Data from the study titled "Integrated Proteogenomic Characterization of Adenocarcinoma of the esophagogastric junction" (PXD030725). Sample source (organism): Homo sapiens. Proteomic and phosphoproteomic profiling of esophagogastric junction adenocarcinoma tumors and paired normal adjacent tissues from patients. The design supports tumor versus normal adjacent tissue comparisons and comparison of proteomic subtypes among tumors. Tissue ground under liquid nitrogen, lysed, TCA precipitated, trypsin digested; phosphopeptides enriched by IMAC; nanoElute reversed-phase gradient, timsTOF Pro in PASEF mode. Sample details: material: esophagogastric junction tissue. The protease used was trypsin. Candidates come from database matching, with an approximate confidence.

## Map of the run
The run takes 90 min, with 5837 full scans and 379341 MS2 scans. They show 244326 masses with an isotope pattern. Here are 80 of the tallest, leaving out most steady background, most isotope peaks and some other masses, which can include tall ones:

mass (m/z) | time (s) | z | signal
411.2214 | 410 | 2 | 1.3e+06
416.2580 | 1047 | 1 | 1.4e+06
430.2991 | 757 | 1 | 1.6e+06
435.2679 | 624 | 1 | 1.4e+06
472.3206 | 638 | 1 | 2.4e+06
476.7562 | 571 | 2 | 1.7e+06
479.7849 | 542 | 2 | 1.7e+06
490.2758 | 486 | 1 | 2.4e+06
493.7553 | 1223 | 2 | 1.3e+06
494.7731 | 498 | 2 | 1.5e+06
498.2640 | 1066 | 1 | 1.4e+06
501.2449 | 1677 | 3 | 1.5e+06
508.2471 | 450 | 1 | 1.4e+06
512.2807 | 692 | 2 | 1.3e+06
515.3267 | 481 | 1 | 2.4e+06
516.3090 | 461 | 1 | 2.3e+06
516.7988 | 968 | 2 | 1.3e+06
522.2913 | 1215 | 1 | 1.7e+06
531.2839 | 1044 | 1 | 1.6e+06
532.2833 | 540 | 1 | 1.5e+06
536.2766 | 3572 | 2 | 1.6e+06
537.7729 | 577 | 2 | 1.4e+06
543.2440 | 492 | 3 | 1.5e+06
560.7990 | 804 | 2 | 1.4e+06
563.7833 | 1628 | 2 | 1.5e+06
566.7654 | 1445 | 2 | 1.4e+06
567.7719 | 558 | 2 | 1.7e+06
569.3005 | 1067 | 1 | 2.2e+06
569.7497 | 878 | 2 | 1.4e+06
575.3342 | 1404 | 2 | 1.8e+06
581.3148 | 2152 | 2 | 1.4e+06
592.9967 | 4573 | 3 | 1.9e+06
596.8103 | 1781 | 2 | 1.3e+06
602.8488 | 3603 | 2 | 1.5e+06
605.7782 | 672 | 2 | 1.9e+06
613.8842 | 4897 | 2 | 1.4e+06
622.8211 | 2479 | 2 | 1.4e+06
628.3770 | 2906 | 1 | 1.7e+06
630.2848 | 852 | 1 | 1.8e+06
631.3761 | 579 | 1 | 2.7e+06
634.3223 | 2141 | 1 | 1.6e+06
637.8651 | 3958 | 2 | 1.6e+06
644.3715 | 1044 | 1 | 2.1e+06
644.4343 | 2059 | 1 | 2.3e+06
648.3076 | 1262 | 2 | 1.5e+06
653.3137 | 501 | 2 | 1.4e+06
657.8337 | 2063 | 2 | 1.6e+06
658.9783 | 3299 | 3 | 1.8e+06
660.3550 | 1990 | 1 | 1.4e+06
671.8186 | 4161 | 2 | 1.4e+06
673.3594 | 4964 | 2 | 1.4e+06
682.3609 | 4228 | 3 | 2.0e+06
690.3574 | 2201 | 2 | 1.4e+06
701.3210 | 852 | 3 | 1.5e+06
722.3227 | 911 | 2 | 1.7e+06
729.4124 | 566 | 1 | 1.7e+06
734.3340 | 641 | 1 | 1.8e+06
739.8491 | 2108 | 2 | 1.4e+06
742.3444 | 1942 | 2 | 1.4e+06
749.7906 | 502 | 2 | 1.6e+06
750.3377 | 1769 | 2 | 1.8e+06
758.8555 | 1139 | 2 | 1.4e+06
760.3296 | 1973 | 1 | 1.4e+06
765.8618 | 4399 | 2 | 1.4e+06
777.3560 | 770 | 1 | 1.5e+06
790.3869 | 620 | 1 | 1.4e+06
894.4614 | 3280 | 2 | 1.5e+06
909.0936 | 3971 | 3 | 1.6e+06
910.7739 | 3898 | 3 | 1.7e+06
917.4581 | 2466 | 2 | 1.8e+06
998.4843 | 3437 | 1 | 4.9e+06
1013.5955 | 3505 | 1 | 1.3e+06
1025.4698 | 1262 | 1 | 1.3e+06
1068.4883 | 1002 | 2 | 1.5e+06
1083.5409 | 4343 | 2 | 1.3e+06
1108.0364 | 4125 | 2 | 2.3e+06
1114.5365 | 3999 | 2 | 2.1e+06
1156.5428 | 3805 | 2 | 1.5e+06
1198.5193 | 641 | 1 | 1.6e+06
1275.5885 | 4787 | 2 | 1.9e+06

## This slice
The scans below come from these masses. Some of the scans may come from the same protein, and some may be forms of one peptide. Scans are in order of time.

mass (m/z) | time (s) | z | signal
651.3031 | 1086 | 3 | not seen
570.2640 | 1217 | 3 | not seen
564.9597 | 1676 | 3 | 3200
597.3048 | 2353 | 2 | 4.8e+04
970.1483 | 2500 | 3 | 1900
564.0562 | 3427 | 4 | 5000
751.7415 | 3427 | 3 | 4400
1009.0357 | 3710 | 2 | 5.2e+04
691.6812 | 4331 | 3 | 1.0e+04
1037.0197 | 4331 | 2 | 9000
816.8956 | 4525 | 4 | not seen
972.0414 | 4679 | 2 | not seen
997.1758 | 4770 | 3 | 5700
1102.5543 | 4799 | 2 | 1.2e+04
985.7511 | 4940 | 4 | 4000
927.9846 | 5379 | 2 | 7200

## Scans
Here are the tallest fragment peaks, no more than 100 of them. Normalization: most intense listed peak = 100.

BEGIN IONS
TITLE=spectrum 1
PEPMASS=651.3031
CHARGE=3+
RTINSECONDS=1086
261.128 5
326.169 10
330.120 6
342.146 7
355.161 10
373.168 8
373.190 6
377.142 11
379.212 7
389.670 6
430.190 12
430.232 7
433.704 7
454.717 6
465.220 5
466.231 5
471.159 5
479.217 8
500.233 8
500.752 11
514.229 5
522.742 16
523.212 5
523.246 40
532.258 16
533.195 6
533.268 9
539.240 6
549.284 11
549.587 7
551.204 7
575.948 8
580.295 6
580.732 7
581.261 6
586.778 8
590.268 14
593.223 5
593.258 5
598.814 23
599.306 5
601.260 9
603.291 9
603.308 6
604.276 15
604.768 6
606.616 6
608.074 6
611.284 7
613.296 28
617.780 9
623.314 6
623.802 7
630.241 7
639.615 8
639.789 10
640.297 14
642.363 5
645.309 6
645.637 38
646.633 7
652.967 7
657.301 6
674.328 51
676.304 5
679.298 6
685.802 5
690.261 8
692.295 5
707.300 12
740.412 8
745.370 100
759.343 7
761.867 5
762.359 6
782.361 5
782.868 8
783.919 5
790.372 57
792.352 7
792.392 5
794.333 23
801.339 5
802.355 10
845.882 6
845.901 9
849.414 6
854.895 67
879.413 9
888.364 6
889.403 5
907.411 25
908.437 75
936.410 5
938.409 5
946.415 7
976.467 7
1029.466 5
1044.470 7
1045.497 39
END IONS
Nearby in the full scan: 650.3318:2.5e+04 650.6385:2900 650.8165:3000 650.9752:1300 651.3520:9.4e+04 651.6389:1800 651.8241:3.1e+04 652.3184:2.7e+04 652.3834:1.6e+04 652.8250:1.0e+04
Top hit: DKEGYNSIHYAAAYGHR
Confidence in the match: 0.99
Not ruled out: none close
Protein: Serine/threonine-protein phosphatase 6 regulatory ankyrin repeat subunit B (ANKRD44, Q8N8A2)
Peak assignments:
y4	532.258
y5	603.308
y6	674.328
y7	745.370
y7^2	373.190
y8	908.437
y8^2	454.717
y9	1045.497
y9^2	523.246
y11^2	623.314
y13^2	761.867
y14^2	790.372
y15^2	854.895
b3	373.168
b4	430.190
b5	593.258
b6	707.300
b7	794.333
b8	907.411
b9	1044.470
b9^2	522.742
b10^2	604.276
b11^2	639.789
b14^2	792.352
b16^2	889.403
y6-NH3	657.301
y15-H2O^2	845.882
b3-H2O	355.161
b6-NH3	690.261
b9-NH3^2	514.229
a8	879.413
precursor-H2O^3	645.309
precursor-NH3^3	645.637

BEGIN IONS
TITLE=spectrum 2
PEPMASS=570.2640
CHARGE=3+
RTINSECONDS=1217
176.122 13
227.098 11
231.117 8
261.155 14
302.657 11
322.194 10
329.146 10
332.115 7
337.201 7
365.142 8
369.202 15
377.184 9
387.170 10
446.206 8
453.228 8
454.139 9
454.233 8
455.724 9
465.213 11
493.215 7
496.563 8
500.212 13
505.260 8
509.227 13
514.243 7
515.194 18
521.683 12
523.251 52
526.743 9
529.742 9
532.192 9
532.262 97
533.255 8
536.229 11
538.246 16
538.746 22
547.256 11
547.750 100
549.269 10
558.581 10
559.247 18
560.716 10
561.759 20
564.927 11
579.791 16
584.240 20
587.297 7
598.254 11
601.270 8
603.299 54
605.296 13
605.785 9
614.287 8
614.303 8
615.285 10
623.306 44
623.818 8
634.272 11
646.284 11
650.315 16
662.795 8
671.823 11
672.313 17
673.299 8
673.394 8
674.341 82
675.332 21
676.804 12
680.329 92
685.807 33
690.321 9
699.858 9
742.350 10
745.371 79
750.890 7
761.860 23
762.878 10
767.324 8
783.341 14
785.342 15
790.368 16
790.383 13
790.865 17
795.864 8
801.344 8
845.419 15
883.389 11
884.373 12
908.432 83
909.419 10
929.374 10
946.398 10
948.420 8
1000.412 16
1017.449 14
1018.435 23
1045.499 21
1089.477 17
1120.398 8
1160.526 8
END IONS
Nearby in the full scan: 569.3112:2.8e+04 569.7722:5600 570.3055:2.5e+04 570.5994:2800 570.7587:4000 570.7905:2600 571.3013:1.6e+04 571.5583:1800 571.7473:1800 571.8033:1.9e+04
Compared with scan 1, the neutral mass is about 243.12 Da lighter. The peaks in common include scan 1's y6, y7, y8, y9, y9^2, y11^2, y13^2 and y14^2. Moved by the same mass: that scan's b9 to 801.344 (b7 here).
Top hit: EGYNSIHYAAAYGHR
Confidence in the match: 0.99
Not ruled out: none close
Protein: Serine/threonine-protein phosphatase 6 regulatory ankyrin repeat subunit B (ANKRD44, Q8N8A2)
Peak assignments:
y3	369.202
y4	532.262
y5	603.299
y6	674.341
y7	745.371
y8	908.432
y9	1045.499
y9^2	523.251
y10^2	579.791
y11^2	623.306
y12^2	680.329
y13^2	761.860
y14^2	790.368
b7	801.344
y8-NH3^2	446.206
y11-H2O^2	614.303
y12-NH3^2	671.823
b6-H2O	646.284
b7-H2O	783.341
b8-H2O	946.398
b9-H2O	1017.449
b9-NH3	1018.435
b9-H2O^2	509.227
b10-NH3	1089.477
int YNS	365.142
int YAAA	377.184
y14^2+i	790.865

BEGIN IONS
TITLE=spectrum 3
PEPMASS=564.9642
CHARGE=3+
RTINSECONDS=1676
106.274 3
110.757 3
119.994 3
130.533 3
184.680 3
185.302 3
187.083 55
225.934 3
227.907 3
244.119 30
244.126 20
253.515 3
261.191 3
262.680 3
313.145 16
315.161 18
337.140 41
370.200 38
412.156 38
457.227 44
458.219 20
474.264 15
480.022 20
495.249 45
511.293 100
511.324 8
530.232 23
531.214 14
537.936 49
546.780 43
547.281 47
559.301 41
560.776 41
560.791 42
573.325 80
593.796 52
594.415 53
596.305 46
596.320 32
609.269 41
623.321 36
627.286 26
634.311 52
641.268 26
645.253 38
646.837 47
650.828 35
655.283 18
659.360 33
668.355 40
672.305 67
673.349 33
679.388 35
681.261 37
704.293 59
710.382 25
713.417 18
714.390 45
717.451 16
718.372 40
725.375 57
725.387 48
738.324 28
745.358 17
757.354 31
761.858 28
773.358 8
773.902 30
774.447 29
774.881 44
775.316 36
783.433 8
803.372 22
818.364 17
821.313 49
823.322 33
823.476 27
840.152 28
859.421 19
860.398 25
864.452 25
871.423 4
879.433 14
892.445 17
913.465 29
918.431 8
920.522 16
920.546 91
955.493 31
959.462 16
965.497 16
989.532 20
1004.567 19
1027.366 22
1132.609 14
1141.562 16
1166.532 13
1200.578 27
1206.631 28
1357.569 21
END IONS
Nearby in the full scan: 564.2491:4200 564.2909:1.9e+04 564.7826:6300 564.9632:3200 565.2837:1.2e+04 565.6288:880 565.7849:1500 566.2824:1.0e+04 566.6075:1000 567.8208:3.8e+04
Top hit: DKNWQTPLHVAAANK
Confidence in the match: 0.99
Not ruled out: none close
Protein: Serine/threonine-protein phosphatase 6 regulatory ankyrin repeat subunit B (ANKRD44, Q8N8A2)
Peak assignments:
y5	474.264
y6	573.325
y7	710.382
y8	823.476
y9	920.522
y10^2	511.293
y12^2	668.355
y13^2	725.387
b2	244.126
b5	672.305
b6	773.358
b9^2	560.776
b14^2	773.902
y3-NH3	315.161
y10-NH3	1004.567
y11-NH3	1132.609
y12-H2O^2	659.360
b5-NH3	655.283
b8-H2O	965.497
a6	745.358
precursor-NH3^3	559.301
int NWQT	530.232

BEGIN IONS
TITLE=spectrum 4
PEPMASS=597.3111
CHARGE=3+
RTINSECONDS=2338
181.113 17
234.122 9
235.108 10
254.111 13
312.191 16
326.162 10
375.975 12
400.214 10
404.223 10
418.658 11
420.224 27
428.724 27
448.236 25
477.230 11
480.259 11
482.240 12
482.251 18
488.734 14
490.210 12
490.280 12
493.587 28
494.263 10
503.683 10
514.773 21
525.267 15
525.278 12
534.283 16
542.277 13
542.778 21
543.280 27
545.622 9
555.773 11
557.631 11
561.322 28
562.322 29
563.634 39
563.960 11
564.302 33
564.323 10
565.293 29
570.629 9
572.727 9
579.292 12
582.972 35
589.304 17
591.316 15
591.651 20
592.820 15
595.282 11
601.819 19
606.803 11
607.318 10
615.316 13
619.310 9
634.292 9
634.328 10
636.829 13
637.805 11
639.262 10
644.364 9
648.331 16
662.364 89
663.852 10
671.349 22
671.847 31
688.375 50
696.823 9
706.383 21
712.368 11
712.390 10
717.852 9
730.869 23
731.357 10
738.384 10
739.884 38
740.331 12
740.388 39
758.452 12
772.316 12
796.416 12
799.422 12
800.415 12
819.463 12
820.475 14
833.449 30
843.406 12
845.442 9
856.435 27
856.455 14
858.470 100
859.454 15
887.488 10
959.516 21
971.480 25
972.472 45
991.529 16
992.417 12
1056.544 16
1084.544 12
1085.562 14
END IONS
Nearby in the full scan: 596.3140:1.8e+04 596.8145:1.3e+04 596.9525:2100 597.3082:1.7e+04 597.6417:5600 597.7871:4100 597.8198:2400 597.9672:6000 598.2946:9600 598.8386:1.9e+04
Top hit: TPLHASVIN[Deamidated]GHTLC[Carbamidomethyl]LR
Confidence in the match: 0.99
Not ruled out: none close
Protein: Serine/threonine-protein phosphatase 6 regulatory ankyrin repeat subunit B (ANKRD44, Q8N8A2)
Peak assignments:
y3	448.236
y4	561.322
y5	662.364
y6	799.422
y6^2	400.214
y7	856.455
y7^2	428.724
y8	971.480
y9	1084.544
y9^2	542.778
y12^2	671.349
y13^2	739.884
y13^3	493.587
y14^2	796.416
y15^3	563.634
b3	312.191
b6	607.318
b7	706.383
b8	819.463
b10	991.529
b12^2	615.316
b13^2	671.847
y5-H2O	644.364
y8-H2O^2	477.230
y13-H2O^2	730.869
y13-NH3^2	731.357
b6-H2O	589.304
b7-H2O	688.375
b12-NH3^2	606.803
precursor-H2O^3	591.316
precursor-NH3^3	591.651
y9^2+i	543.280
y13^2+i	740.388

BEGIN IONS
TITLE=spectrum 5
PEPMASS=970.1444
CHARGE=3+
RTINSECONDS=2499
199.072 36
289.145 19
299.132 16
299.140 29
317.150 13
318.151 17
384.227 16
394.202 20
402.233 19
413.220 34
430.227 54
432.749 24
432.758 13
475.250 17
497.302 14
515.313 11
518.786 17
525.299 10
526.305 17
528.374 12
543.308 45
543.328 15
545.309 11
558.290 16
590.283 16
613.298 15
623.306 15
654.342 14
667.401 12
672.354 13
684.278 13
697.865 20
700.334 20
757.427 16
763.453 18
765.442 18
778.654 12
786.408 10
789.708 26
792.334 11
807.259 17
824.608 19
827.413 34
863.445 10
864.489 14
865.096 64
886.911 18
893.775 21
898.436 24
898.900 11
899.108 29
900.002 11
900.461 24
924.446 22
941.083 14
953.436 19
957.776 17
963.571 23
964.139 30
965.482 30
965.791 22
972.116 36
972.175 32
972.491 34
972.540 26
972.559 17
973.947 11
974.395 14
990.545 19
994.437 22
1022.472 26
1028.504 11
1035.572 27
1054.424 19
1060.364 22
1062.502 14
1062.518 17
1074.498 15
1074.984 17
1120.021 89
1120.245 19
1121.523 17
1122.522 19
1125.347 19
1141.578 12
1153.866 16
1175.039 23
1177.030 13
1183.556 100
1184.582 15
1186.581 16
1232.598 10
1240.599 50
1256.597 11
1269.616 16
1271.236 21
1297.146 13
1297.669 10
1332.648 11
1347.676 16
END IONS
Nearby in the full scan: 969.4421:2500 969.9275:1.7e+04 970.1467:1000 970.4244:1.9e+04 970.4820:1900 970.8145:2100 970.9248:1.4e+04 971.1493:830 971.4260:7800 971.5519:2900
Top hit: SQTLIQNGGEIDC[Carbamidomethyl]VDKDGNTPLHVAAR
Confidence in the match: 0.90
Not ruled out: none close
Protein: Serine/threonine-protein phosphatase 6 regulatory ankyrin repeat subunit B (ANKRD44, Q8N8A2)
Peak assignments:
y7	763.453
y8	864.489
y8^2	432.758
y10	1035.572
y20^2	1062.518
y22^2	1183.556
b3	317.150
b4	430.227
b5	543.308
b10	1028.504
b11	1141.578
b12	1256.597
y22-NH3^2	1175.039
b2-NH3	199.072
b3-H2O	299.132
b5-H2O	525.299
b6-NH3	654.342
a3	289.145
a4	402.233
a5	515.313
precursor-H2O^3	964.139

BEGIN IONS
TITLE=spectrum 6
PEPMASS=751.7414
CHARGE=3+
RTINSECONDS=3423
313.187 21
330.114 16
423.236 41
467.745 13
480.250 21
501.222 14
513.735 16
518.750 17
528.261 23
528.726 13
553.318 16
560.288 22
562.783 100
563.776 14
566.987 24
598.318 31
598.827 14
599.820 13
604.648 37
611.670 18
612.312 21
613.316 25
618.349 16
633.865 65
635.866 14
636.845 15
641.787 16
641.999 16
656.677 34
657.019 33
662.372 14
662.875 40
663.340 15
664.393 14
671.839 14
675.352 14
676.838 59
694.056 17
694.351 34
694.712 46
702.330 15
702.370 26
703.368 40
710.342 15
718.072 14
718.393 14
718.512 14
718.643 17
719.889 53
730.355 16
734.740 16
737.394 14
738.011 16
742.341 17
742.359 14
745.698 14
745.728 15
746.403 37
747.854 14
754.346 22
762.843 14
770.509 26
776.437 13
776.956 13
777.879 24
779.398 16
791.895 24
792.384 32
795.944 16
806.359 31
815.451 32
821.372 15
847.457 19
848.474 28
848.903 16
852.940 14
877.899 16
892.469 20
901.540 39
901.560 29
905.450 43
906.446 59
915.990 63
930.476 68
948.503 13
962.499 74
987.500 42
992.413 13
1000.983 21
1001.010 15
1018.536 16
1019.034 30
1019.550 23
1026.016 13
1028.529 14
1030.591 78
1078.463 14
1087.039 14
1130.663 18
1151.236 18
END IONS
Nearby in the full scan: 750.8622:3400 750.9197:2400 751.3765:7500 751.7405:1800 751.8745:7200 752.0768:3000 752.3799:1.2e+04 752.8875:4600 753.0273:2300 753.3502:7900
Top hit: TALHHAALN[Deamidated]GHVEMVNLLLAK
Confidence in the match: 0.99
Not ruled out: none close
Protein: Serine/threonine-protein phosphatase 6 regulatory ankyrin repeat subunit B (ANKRD44, Q8N8A2)
Peak assignments:
y7	770.509
y8	901.560
y9	1030.591
y11^2	633.865
y12^2	662.372
y13^2	719.889
y14^2	776.437
y16^2	847.457
y17^2	915.990
b4	423.236
b5	560.288
b7	702.370
b8	815.451
b9	930.476
b10	987.500
b11^2	562.783
b12^2	612.312
b13^2	676.838
b14^2	742.359
b15^2	791.895
b16^2	848.903
b17^2	905.450
b19^2	1018.536
b6-H2O	613.316
precursor-H2O^3	745.728
b19^2+i	1019.034

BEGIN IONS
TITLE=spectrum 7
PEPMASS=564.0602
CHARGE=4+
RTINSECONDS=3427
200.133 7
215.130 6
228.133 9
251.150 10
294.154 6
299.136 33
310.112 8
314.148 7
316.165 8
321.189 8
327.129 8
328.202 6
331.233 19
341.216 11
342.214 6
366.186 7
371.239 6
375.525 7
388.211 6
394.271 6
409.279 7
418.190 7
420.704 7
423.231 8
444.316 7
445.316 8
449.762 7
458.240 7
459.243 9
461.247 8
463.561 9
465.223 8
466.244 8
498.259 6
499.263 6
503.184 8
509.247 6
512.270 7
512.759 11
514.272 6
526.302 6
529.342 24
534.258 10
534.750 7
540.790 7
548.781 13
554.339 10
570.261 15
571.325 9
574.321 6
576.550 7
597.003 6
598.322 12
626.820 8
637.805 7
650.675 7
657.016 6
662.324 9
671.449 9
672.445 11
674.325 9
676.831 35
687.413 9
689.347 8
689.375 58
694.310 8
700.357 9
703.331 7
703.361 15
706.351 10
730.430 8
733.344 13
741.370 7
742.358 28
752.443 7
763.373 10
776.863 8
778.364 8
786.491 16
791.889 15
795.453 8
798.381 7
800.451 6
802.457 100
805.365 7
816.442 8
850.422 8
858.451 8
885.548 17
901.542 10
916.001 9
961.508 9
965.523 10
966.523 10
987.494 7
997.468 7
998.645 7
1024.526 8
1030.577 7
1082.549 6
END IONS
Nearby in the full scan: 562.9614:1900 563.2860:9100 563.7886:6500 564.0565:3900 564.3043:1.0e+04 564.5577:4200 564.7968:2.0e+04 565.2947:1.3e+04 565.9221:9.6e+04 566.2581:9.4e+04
Same neutral mass as scan 6, at another charge and at about the same time. Shared peaks include scan 6's b4, b10, b13^2, b14^2, b15^2, y8, y9 and y17^2.
Top hit: TALHHAALN[Deamidated]GHVEMVNLLLAK
Confidence in the match: 0.75
Not ruled out: none close
Protein: Serine/threonine-protein phosphatase 6 regulatory ankyrin repeat subunit B (ANKRD44, Q8N8A2), if the peptide is right
Peak assignments:
y3	331.233
y4	444.316
y6	671.449
y8	901.542
y9	1030.577
y17^2	916.001
b4	423.231
b6^2	316.165
b10	987.494
b11^3	375.525
b13^2	676.831
b14^2	742.358
b15^2	791.889
b14-H2O^2	733.344

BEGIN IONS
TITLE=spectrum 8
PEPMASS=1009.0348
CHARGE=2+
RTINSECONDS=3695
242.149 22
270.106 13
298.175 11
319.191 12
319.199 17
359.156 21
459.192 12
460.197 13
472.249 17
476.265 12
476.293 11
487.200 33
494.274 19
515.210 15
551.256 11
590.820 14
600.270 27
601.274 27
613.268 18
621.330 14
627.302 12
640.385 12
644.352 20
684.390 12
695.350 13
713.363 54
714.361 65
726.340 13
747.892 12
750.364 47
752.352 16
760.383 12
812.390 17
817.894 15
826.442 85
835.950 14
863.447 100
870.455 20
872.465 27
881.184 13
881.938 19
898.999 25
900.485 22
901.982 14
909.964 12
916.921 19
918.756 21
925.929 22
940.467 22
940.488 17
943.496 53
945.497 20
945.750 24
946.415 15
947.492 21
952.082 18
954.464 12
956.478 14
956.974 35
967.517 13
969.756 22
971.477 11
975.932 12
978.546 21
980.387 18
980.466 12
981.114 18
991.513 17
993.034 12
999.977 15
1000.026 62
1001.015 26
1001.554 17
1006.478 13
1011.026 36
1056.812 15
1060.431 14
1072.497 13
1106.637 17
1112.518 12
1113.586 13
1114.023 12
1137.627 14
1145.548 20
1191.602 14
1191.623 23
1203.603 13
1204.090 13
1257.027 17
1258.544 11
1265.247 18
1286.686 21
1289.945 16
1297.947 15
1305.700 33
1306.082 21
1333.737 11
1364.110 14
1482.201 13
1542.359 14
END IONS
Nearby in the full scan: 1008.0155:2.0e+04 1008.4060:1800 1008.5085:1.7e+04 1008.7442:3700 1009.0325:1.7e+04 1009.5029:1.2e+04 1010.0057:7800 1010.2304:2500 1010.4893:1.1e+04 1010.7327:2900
Top hit: YGHELLINTLITSGADTAK
Confidence in the match: 0.99
Not ruled out: none close
Protein: Serine/threonine-protein phosphatase 6 regulatory ankyrin repeat subunit B (ANKRD44, Q8N8A2) (or a close relative)
Peak assignments:
y3	319.199
y8	750.364
y9	863.447
y12	1191.623
y17^2	898.999
b4	487.200
b5	600.270
b6	713.363
b7	826.442
b8	940.488
y13-H2O	1286.686
y13-NH3^2	644.352
b6-H2O	695.350
b14-H2O^2	747.892
precursor-H2O^2	1000.026
int ADTA	359.156

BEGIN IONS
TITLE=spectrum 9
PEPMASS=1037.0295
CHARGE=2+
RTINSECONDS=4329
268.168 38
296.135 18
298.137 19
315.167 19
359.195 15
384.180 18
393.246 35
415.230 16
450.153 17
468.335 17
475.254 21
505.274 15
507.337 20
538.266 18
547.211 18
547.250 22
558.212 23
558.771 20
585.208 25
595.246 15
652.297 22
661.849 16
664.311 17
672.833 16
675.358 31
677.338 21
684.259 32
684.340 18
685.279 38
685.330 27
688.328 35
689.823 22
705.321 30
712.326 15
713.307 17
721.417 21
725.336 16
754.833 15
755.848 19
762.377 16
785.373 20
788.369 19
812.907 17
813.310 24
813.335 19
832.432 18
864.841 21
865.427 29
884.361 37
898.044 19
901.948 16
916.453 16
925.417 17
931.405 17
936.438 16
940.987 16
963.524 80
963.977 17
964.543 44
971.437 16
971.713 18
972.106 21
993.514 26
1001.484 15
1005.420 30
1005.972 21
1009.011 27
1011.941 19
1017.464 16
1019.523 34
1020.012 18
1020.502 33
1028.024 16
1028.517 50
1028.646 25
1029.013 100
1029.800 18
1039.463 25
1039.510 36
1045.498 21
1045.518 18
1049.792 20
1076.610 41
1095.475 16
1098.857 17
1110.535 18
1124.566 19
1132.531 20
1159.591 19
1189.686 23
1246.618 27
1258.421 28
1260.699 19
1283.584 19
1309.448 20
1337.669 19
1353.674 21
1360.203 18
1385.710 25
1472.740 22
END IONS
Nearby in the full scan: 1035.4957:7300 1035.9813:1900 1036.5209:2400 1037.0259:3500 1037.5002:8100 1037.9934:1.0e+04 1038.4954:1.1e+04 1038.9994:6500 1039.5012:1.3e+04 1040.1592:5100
Top hit: GHTEC[Carbamidomethyl]VEALINQGASIFVK
Confidence in the match: 0.99
Not ruled out: none close
Protein: Serine/threonine-protein phosphatase 6 regulatory ankyrin repeat subunit B (ANKRD44, Q8N8A2)
Peak assignments:
y3	393.246
y7	721.417
y9	963.524
y10	1076.610
y11	1189.686
b3	296.135
b5	585.208
b7	813.310
b8	884.361
b10	1110.535
b13^2	705.321
b18^2	963.977
precursor-H2O^2	1028.024
precursor-NH3^2	1028.517
precursor-NH3^2+i	1029.013

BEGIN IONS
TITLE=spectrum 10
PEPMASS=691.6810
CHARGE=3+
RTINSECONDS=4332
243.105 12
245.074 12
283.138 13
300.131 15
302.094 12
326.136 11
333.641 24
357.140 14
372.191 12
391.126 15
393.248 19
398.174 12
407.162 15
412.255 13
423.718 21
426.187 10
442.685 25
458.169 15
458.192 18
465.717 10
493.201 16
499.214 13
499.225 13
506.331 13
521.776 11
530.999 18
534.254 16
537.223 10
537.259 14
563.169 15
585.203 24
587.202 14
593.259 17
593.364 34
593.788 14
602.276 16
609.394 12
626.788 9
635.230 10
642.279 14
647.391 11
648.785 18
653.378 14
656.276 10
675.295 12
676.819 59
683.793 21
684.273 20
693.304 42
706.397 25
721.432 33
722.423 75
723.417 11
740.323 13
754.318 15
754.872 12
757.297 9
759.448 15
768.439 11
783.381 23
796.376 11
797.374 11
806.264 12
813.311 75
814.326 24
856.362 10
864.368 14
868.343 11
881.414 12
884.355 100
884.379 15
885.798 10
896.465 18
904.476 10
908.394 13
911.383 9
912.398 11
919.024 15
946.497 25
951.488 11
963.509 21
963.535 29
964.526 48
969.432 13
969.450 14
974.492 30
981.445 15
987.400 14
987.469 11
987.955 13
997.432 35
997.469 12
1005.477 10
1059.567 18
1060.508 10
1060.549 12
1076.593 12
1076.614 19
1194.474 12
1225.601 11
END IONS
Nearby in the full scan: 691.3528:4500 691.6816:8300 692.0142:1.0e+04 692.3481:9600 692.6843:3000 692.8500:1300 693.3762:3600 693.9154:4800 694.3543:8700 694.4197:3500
Same neutral mass as scan 9, in a different charge state and at about the same time. The peaks in common include scan 9's b5, b7, b8, y3, y7, y9 and y10.
Top hit: GHTEC[Carbamidomethyl]VEALINQGASIFVK
Confidence in the match: 0.99
Not ruled out: none close
Protein: Serine/threonine-protein phosphatase 6 regulatory ankyrin repeat subunit B (ANKRD44, Q8N8A2)
Peak assignments:
y3	393.248
y4	506.331
y5	593.364
y7	721.432
y9	963.535
y10	1076.614
b5	585.203
b6	684.273
b7	813.311
b7^2	407.162
b8	884.355
b8^2	442.685
b9	997.432
b9^2	499.225
b12^2	676.819
y9-NH3	946.497
y10-NH3	1059.567
b6-H2O^2	333.641
a6	656.276
a8	856.362
a9	969.450
int NQG	300.131
int TEC[Carbamidomethyl]	391.126
int ALIN	412.255

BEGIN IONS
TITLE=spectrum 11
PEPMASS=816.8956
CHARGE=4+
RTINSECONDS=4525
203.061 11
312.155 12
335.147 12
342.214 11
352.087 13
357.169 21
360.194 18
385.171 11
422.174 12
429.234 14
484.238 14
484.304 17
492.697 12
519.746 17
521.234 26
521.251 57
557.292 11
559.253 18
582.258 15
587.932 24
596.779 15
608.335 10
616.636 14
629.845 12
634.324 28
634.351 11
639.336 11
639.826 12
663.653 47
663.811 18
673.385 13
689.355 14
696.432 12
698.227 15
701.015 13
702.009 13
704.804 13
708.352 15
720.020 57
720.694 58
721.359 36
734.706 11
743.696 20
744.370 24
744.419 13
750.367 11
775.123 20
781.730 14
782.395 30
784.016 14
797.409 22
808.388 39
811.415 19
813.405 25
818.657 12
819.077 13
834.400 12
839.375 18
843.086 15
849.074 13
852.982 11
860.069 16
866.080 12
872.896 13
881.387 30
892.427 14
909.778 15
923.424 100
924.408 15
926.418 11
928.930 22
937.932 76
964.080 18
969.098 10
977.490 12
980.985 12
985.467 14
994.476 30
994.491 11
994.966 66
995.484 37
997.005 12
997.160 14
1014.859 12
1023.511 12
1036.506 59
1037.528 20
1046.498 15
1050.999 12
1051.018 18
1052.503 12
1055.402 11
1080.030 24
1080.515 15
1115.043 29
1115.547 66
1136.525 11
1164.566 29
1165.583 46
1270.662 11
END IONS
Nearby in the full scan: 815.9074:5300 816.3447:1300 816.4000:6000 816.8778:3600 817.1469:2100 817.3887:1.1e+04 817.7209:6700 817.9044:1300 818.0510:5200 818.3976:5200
Top hit: TPLHC[Carbamidomethyl]AIINDHGNC[Carbamidomethyl]ASLLLGAIDSSIVSC[Carbamidomethyl]R
Confidence in the match: 0.90
Not ruled out: none close
Protein: Serine/threonine-protein phosphatase 6 regulatory ankyrin repeat subunit B (ANKRD44, Q8N8A2)
Peak assignments:
y2	335.147
y3	422.174
y4	521.251
y5	634.324
y6	721.359
y7	808.388
y8	923.424
y9	1036.506
y11	1164.566
y12^2	639.336
y19^2	997.005
b16^2	881.387
b16^3	587.932
b17^2	937.932
b18^2	994.476
b19^2	1051.018
b19^3	701.015
b20^3	720.020
b21^2	1115.043
b21^3	743.696
b28^3	977.490
b16-NH3^2	872.896
b17-H2O^2	928.930
b18-H2O^2	985.467
b21^2+i	1115.547

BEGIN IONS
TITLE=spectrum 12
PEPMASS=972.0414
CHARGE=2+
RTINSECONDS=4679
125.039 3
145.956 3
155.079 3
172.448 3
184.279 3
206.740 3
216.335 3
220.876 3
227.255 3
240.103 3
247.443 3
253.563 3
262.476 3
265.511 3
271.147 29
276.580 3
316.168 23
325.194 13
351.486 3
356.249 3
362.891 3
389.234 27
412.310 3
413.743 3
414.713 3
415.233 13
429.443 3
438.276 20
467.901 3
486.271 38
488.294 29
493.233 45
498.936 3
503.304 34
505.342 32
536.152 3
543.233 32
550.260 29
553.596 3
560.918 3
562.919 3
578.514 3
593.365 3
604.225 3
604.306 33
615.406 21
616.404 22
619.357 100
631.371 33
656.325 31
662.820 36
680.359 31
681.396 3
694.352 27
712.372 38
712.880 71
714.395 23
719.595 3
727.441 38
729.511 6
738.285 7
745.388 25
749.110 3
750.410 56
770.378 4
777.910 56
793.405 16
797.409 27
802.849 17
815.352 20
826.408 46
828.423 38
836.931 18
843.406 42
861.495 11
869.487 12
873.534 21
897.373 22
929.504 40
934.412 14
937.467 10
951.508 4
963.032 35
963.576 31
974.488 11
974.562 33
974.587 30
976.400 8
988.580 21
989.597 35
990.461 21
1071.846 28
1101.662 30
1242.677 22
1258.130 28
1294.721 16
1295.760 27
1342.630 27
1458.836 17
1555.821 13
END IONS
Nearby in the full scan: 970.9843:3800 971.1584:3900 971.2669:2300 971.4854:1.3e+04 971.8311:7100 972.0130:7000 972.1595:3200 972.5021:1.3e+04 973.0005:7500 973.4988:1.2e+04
Top hit: unidentified

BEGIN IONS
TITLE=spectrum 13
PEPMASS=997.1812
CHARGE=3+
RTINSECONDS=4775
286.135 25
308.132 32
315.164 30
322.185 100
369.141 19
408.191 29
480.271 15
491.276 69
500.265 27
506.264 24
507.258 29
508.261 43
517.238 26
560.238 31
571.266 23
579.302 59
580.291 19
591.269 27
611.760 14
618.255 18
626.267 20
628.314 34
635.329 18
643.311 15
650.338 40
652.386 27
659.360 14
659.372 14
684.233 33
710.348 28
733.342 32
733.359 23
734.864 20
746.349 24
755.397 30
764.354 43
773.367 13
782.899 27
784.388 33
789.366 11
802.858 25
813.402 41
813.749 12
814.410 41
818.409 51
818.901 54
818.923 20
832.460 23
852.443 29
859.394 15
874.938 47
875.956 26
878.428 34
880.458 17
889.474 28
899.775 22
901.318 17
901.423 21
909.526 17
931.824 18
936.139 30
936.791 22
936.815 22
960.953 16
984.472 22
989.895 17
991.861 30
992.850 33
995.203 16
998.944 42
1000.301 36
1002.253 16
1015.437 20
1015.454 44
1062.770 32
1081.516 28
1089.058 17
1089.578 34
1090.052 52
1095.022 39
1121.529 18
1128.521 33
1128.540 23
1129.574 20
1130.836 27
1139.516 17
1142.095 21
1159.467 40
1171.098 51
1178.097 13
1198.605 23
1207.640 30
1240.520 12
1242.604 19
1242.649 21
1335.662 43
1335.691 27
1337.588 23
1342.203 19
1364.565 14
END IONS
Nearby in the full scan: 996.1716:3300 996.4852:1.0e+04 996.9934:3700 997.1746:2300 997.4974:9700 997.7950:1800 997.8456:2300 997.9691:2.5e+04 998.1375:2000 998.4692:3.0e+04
Top hit: ALHWAAYMGHLDVVALLINHGAEVTC[Carbamidomethyl]K
Confidence in the match: 0.99
Not ruled out: none close
Protein: Serine/threonine-protein phosphatase 6 regulatory ankyrin repeat subunit B (ANKRD44, Q8N8A2)
Peak assignments:
y3	408.191
y4	507.258
y7	764.354
y8	901.423
y9	1015.454
y10	1128.540
y20^2	1089.058
b3	322.185
b4	508.261
b5	579.302
b6	650.338
b7	813.402
b13^2	733.359
b14^2	782.899
b15^2	818.409
b16^2	874.938
b21^2	1142.095
b25^2	1342.203
y7-H2O	746.349
a4	480.271
b7+i	814.410

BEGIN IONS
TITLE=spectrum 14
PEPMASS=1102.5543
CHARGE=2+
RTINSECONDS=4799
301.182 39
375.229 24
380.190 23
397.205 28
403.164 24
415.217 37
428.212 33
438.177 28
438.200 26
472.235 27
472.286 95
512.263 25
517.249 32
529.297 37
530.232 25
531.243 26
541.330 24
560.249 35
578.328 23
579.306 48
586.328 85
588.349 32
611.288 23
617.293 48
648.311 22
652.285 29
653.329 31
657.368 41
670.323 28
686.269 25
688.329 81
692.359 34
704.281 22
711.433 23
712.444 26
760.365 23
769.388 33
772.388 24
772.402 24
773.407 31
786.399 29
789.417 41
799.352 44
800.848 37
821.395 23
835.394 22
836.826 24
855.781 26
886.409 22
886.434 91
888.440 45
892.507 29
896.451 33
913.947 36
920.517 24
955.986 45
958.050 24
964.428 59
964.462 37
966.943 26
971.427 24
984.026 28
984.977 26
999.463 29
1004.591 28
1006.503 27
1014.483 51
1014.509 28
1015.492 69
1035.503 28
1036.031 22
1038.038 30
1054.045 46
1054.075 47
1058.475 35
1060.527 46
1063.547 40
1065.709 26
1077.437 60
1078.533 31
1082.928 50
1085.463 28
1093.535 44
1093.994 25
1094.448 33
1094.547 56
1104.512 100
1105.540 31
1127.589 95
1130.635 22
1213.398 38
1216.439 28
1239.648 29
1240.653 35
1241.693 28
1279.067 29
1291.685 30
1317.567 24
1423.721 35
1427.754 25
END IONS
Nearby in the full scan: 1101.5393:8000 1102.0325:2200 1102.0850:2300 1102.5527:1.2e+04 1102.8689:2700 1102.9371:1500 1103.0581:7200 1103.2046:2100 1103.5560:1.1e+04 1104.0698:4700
Top hit: EATLC[Carbamidomethyl]LEFLLQNDANPSIR
Confidence in the match: 0.99
Not ruled out: none close
Protein: Serine/threonine-protein phosphatase 6 regulatory ankyrin repeat subunit B (ANKRD44, Q8N8A2)
Peak assignments:
y3	375.229
y4	472.286
y5	586.328
y6	657.368
y7	772.388
y8	886.434
y9	1014.483
y10	1127.589
y11	1240.653
y18^2	1038.038
b4	415.217
b6	688.329
b8	964.428
b4-H2O	397.205
b6-H2O	670.323
b7-H2O	799.352
precursor-H2O^2	1093.535
int C[Carbamidomethyl]LE	403.164

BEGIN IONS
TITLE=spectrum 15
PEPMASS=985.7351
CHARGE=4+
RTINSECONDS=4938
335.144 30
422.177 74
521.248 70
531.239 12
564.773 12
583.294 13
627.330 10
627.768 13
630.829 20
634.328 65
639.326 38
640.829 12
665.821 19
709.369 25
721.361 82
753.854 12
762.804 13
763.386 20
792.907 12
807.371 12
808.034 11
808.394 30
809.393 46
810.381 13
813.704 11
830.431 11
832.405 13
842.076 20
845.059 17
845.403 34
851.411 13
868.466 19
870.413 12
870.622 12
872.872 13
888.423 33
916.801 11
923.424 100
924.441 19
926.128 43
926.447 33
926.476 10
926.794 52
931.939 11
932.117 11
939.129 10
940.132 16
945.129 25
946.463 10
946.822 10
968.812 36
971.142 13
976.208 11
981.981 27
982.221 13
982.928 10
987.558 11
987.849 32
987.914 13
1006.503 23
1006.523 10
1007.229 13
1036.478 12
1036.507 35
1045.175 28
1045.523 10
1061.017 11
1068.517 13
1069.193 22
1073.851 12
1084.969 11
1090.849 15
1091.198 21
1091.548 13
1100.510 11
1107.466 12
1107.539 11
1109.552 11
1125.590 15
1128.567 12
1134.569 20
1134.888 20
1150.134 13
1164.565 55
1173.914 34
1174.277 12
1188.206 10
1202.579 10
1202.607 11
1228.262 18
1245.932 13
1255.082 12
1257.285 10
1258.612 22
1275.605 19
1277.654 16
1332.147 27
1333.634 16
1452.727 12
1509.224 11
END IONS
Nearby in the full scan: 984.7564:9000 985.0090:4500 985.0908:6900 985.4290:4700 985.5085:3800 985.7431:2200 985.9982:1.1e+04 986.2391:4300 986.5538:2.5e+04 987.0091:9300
Against scan 11, this peptide measures about 675.36 Da heavier. Recurring here: that scan's y4, y5, y6, y7, y8, y9, y11 and y12^2. Moved by the same mass, divided by the ion's charge: that scan's b17^2 to 1275.605 (b23^2 here), b18^2 to 1332.147 (b24^2 here), b19^3 to 926.128 (b25^3 here), b20^3 to 945.129 (b26^3 here), b21^2 to 1452.727 (b27^2 here).
Top hit: FIGNPFTPLHC[Carbamidomethyl]AIINDHGNC[Carbamidomethyl]ASLLLGAIDSSIVSC[Carbamidomethyl]R
Confidence in the match: 0.90
Not ruled out: none close
Protein: Serine/threonine-protein phosphatase 6 regulatory ankyrin repeat subunit B (ANKRD44, Q8N8A2)
Peak assignments:
y2	335.144
y3	422.177
y4	521.248
y5	634.328
y6	721.361
y7	808.394
y8	923.424
y9	1036.507
y10	1107.539
y11	1164.565
y12	1277.654
y12^2	639.326
b23^2	1275.605
b24^2	1332.147
b24^3	888.423
b25^3	926.128
b26^3	945.129
b27^2	1452.727
b27^3	968.812
b28^3	1006.503
b30^3	1073.851
b34^3	1202.607

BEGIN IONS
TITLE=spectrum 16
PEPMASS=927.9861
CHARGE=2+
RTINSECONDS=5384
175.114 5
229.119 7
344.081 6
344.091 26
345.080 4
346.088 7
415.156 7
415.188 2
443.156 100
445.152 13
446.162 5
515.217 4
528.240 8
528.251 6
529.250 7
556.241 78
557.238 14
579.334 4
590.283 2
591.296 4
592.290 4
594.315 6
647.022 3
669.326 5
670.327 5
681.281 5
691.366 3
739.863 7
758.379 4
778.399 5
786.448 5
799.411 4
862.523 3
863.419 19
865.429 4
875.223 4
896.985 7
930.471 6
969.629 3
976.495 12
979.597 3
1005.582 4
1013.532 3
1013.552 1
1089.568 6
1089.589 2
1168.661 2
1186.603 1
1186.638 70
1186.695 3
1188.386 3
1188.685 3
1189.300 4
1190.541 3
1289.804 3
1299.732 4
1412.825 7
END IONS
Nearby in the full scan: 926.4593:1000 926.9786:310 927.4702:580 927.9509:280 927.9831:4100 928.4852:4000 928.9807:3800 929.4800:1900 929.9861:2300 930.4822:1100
Top hit: C[Pyro-carbamidomethyl]AEVIIPLLSSVNVSDR
Confidence in the match: 0.70
Not ruled out: none close
Protein: Serine/threonine-protein phosphatase 6 regulatory ankyrin repeat subunit B (ANKRD44, Q8N8A2), if the peptide is right
Peak assignments:
y5	590.283
y8	863.419
y9	976.495
y10	1089.589
y11	1186.638
y12	1299.732
y13	1412.825
b3	344.091
b4	443.156
b5	556.241
b6	669.326
y7-H2O	758.379
a5	528.251
int EV	229.119

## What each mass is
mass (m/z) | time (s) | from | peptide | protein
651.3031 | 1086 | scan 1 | DKEGYNSIHYAAAYGHR | ANKRD44
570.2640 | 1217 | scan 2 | EGYNSIHYAAAYGHR | ANKRD44
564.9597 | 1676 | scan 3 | DKNWQTPLHVAAANK | ANKRD44
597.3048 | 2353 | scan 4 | TPLHASVIN[Deamidated]GHTLC[Carbamidomethyl]LR | ANKRD44
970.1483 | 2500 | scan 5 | SQTLIQNGGEIDC[Carbamidomethyl]VDKDGNTPLHVAAR | ANKRD44
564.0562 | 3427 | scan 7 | TALHHAALN[Deamidated]GHVEMVNLLLAK (uncertain) | ANKRD44, if the peptide is right
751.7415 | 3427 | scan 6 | TALHHAALN[Deamidated]GHVEMVNLLLAK | ANKRD44
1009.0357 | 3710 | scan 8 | YGHELLINTLITSGADTAK | ANKRD44 (or a close relative)
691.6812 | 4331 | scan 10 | GHTEC[Carbamidomethyl]VEALINQGASIFVK | ANKRD44
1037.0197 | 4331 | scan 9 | GHTEC[Carbamidomethyl]VEALINQGASIFVK | ANKRD44
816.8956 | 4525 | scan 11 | TPLHC[Carbamidomethyl]AIINDHGNC[Carbamidomethyl]ASLLLGAIDSSIVSC[Carbamidomethyl]R | ANKRD44
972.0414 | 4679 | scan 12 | unassigned | -
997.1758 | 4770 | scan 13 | ALHWAAYMGHLDVVALLINHGAEVTC[Carbamidomethyl]K | ANKRD44
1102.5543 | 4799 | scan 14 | EATLC[Carbamidomethyl]LEFLLQNDANPSIR | ANKRD44
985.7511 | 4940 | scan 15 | FIGNPFTPLHC[Carbamidomethyl]AIINDHGNC[Carbamidomethyl]ASLLLGAIDSSIVSC[Carbamidomethyl]R | ANKRD44
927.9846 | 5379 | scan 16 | C[Pyro-carbamidomethyl]AEVIIPLLSSVNVSDR (uncertain) | ANKRD44, if the peptide is right

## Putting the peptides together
- Scans 1, 2, 3, 4, 5, 6, 8, 9, 10, 11, 13, 14 and 15: 12 peptides of Serine/threonine-protein phosphatase 6 regulatory ankyrin repeat subunit B (ANKRD44, Q8N8A2). These scans cover residues 104-118, 142-162, 176-202, 322-367, 510-545, 611-629, 636-651 and 800-835 of its 993 residues. 1 of the peptides could also come from a close relative. Scans 7 and 16 may belong here too.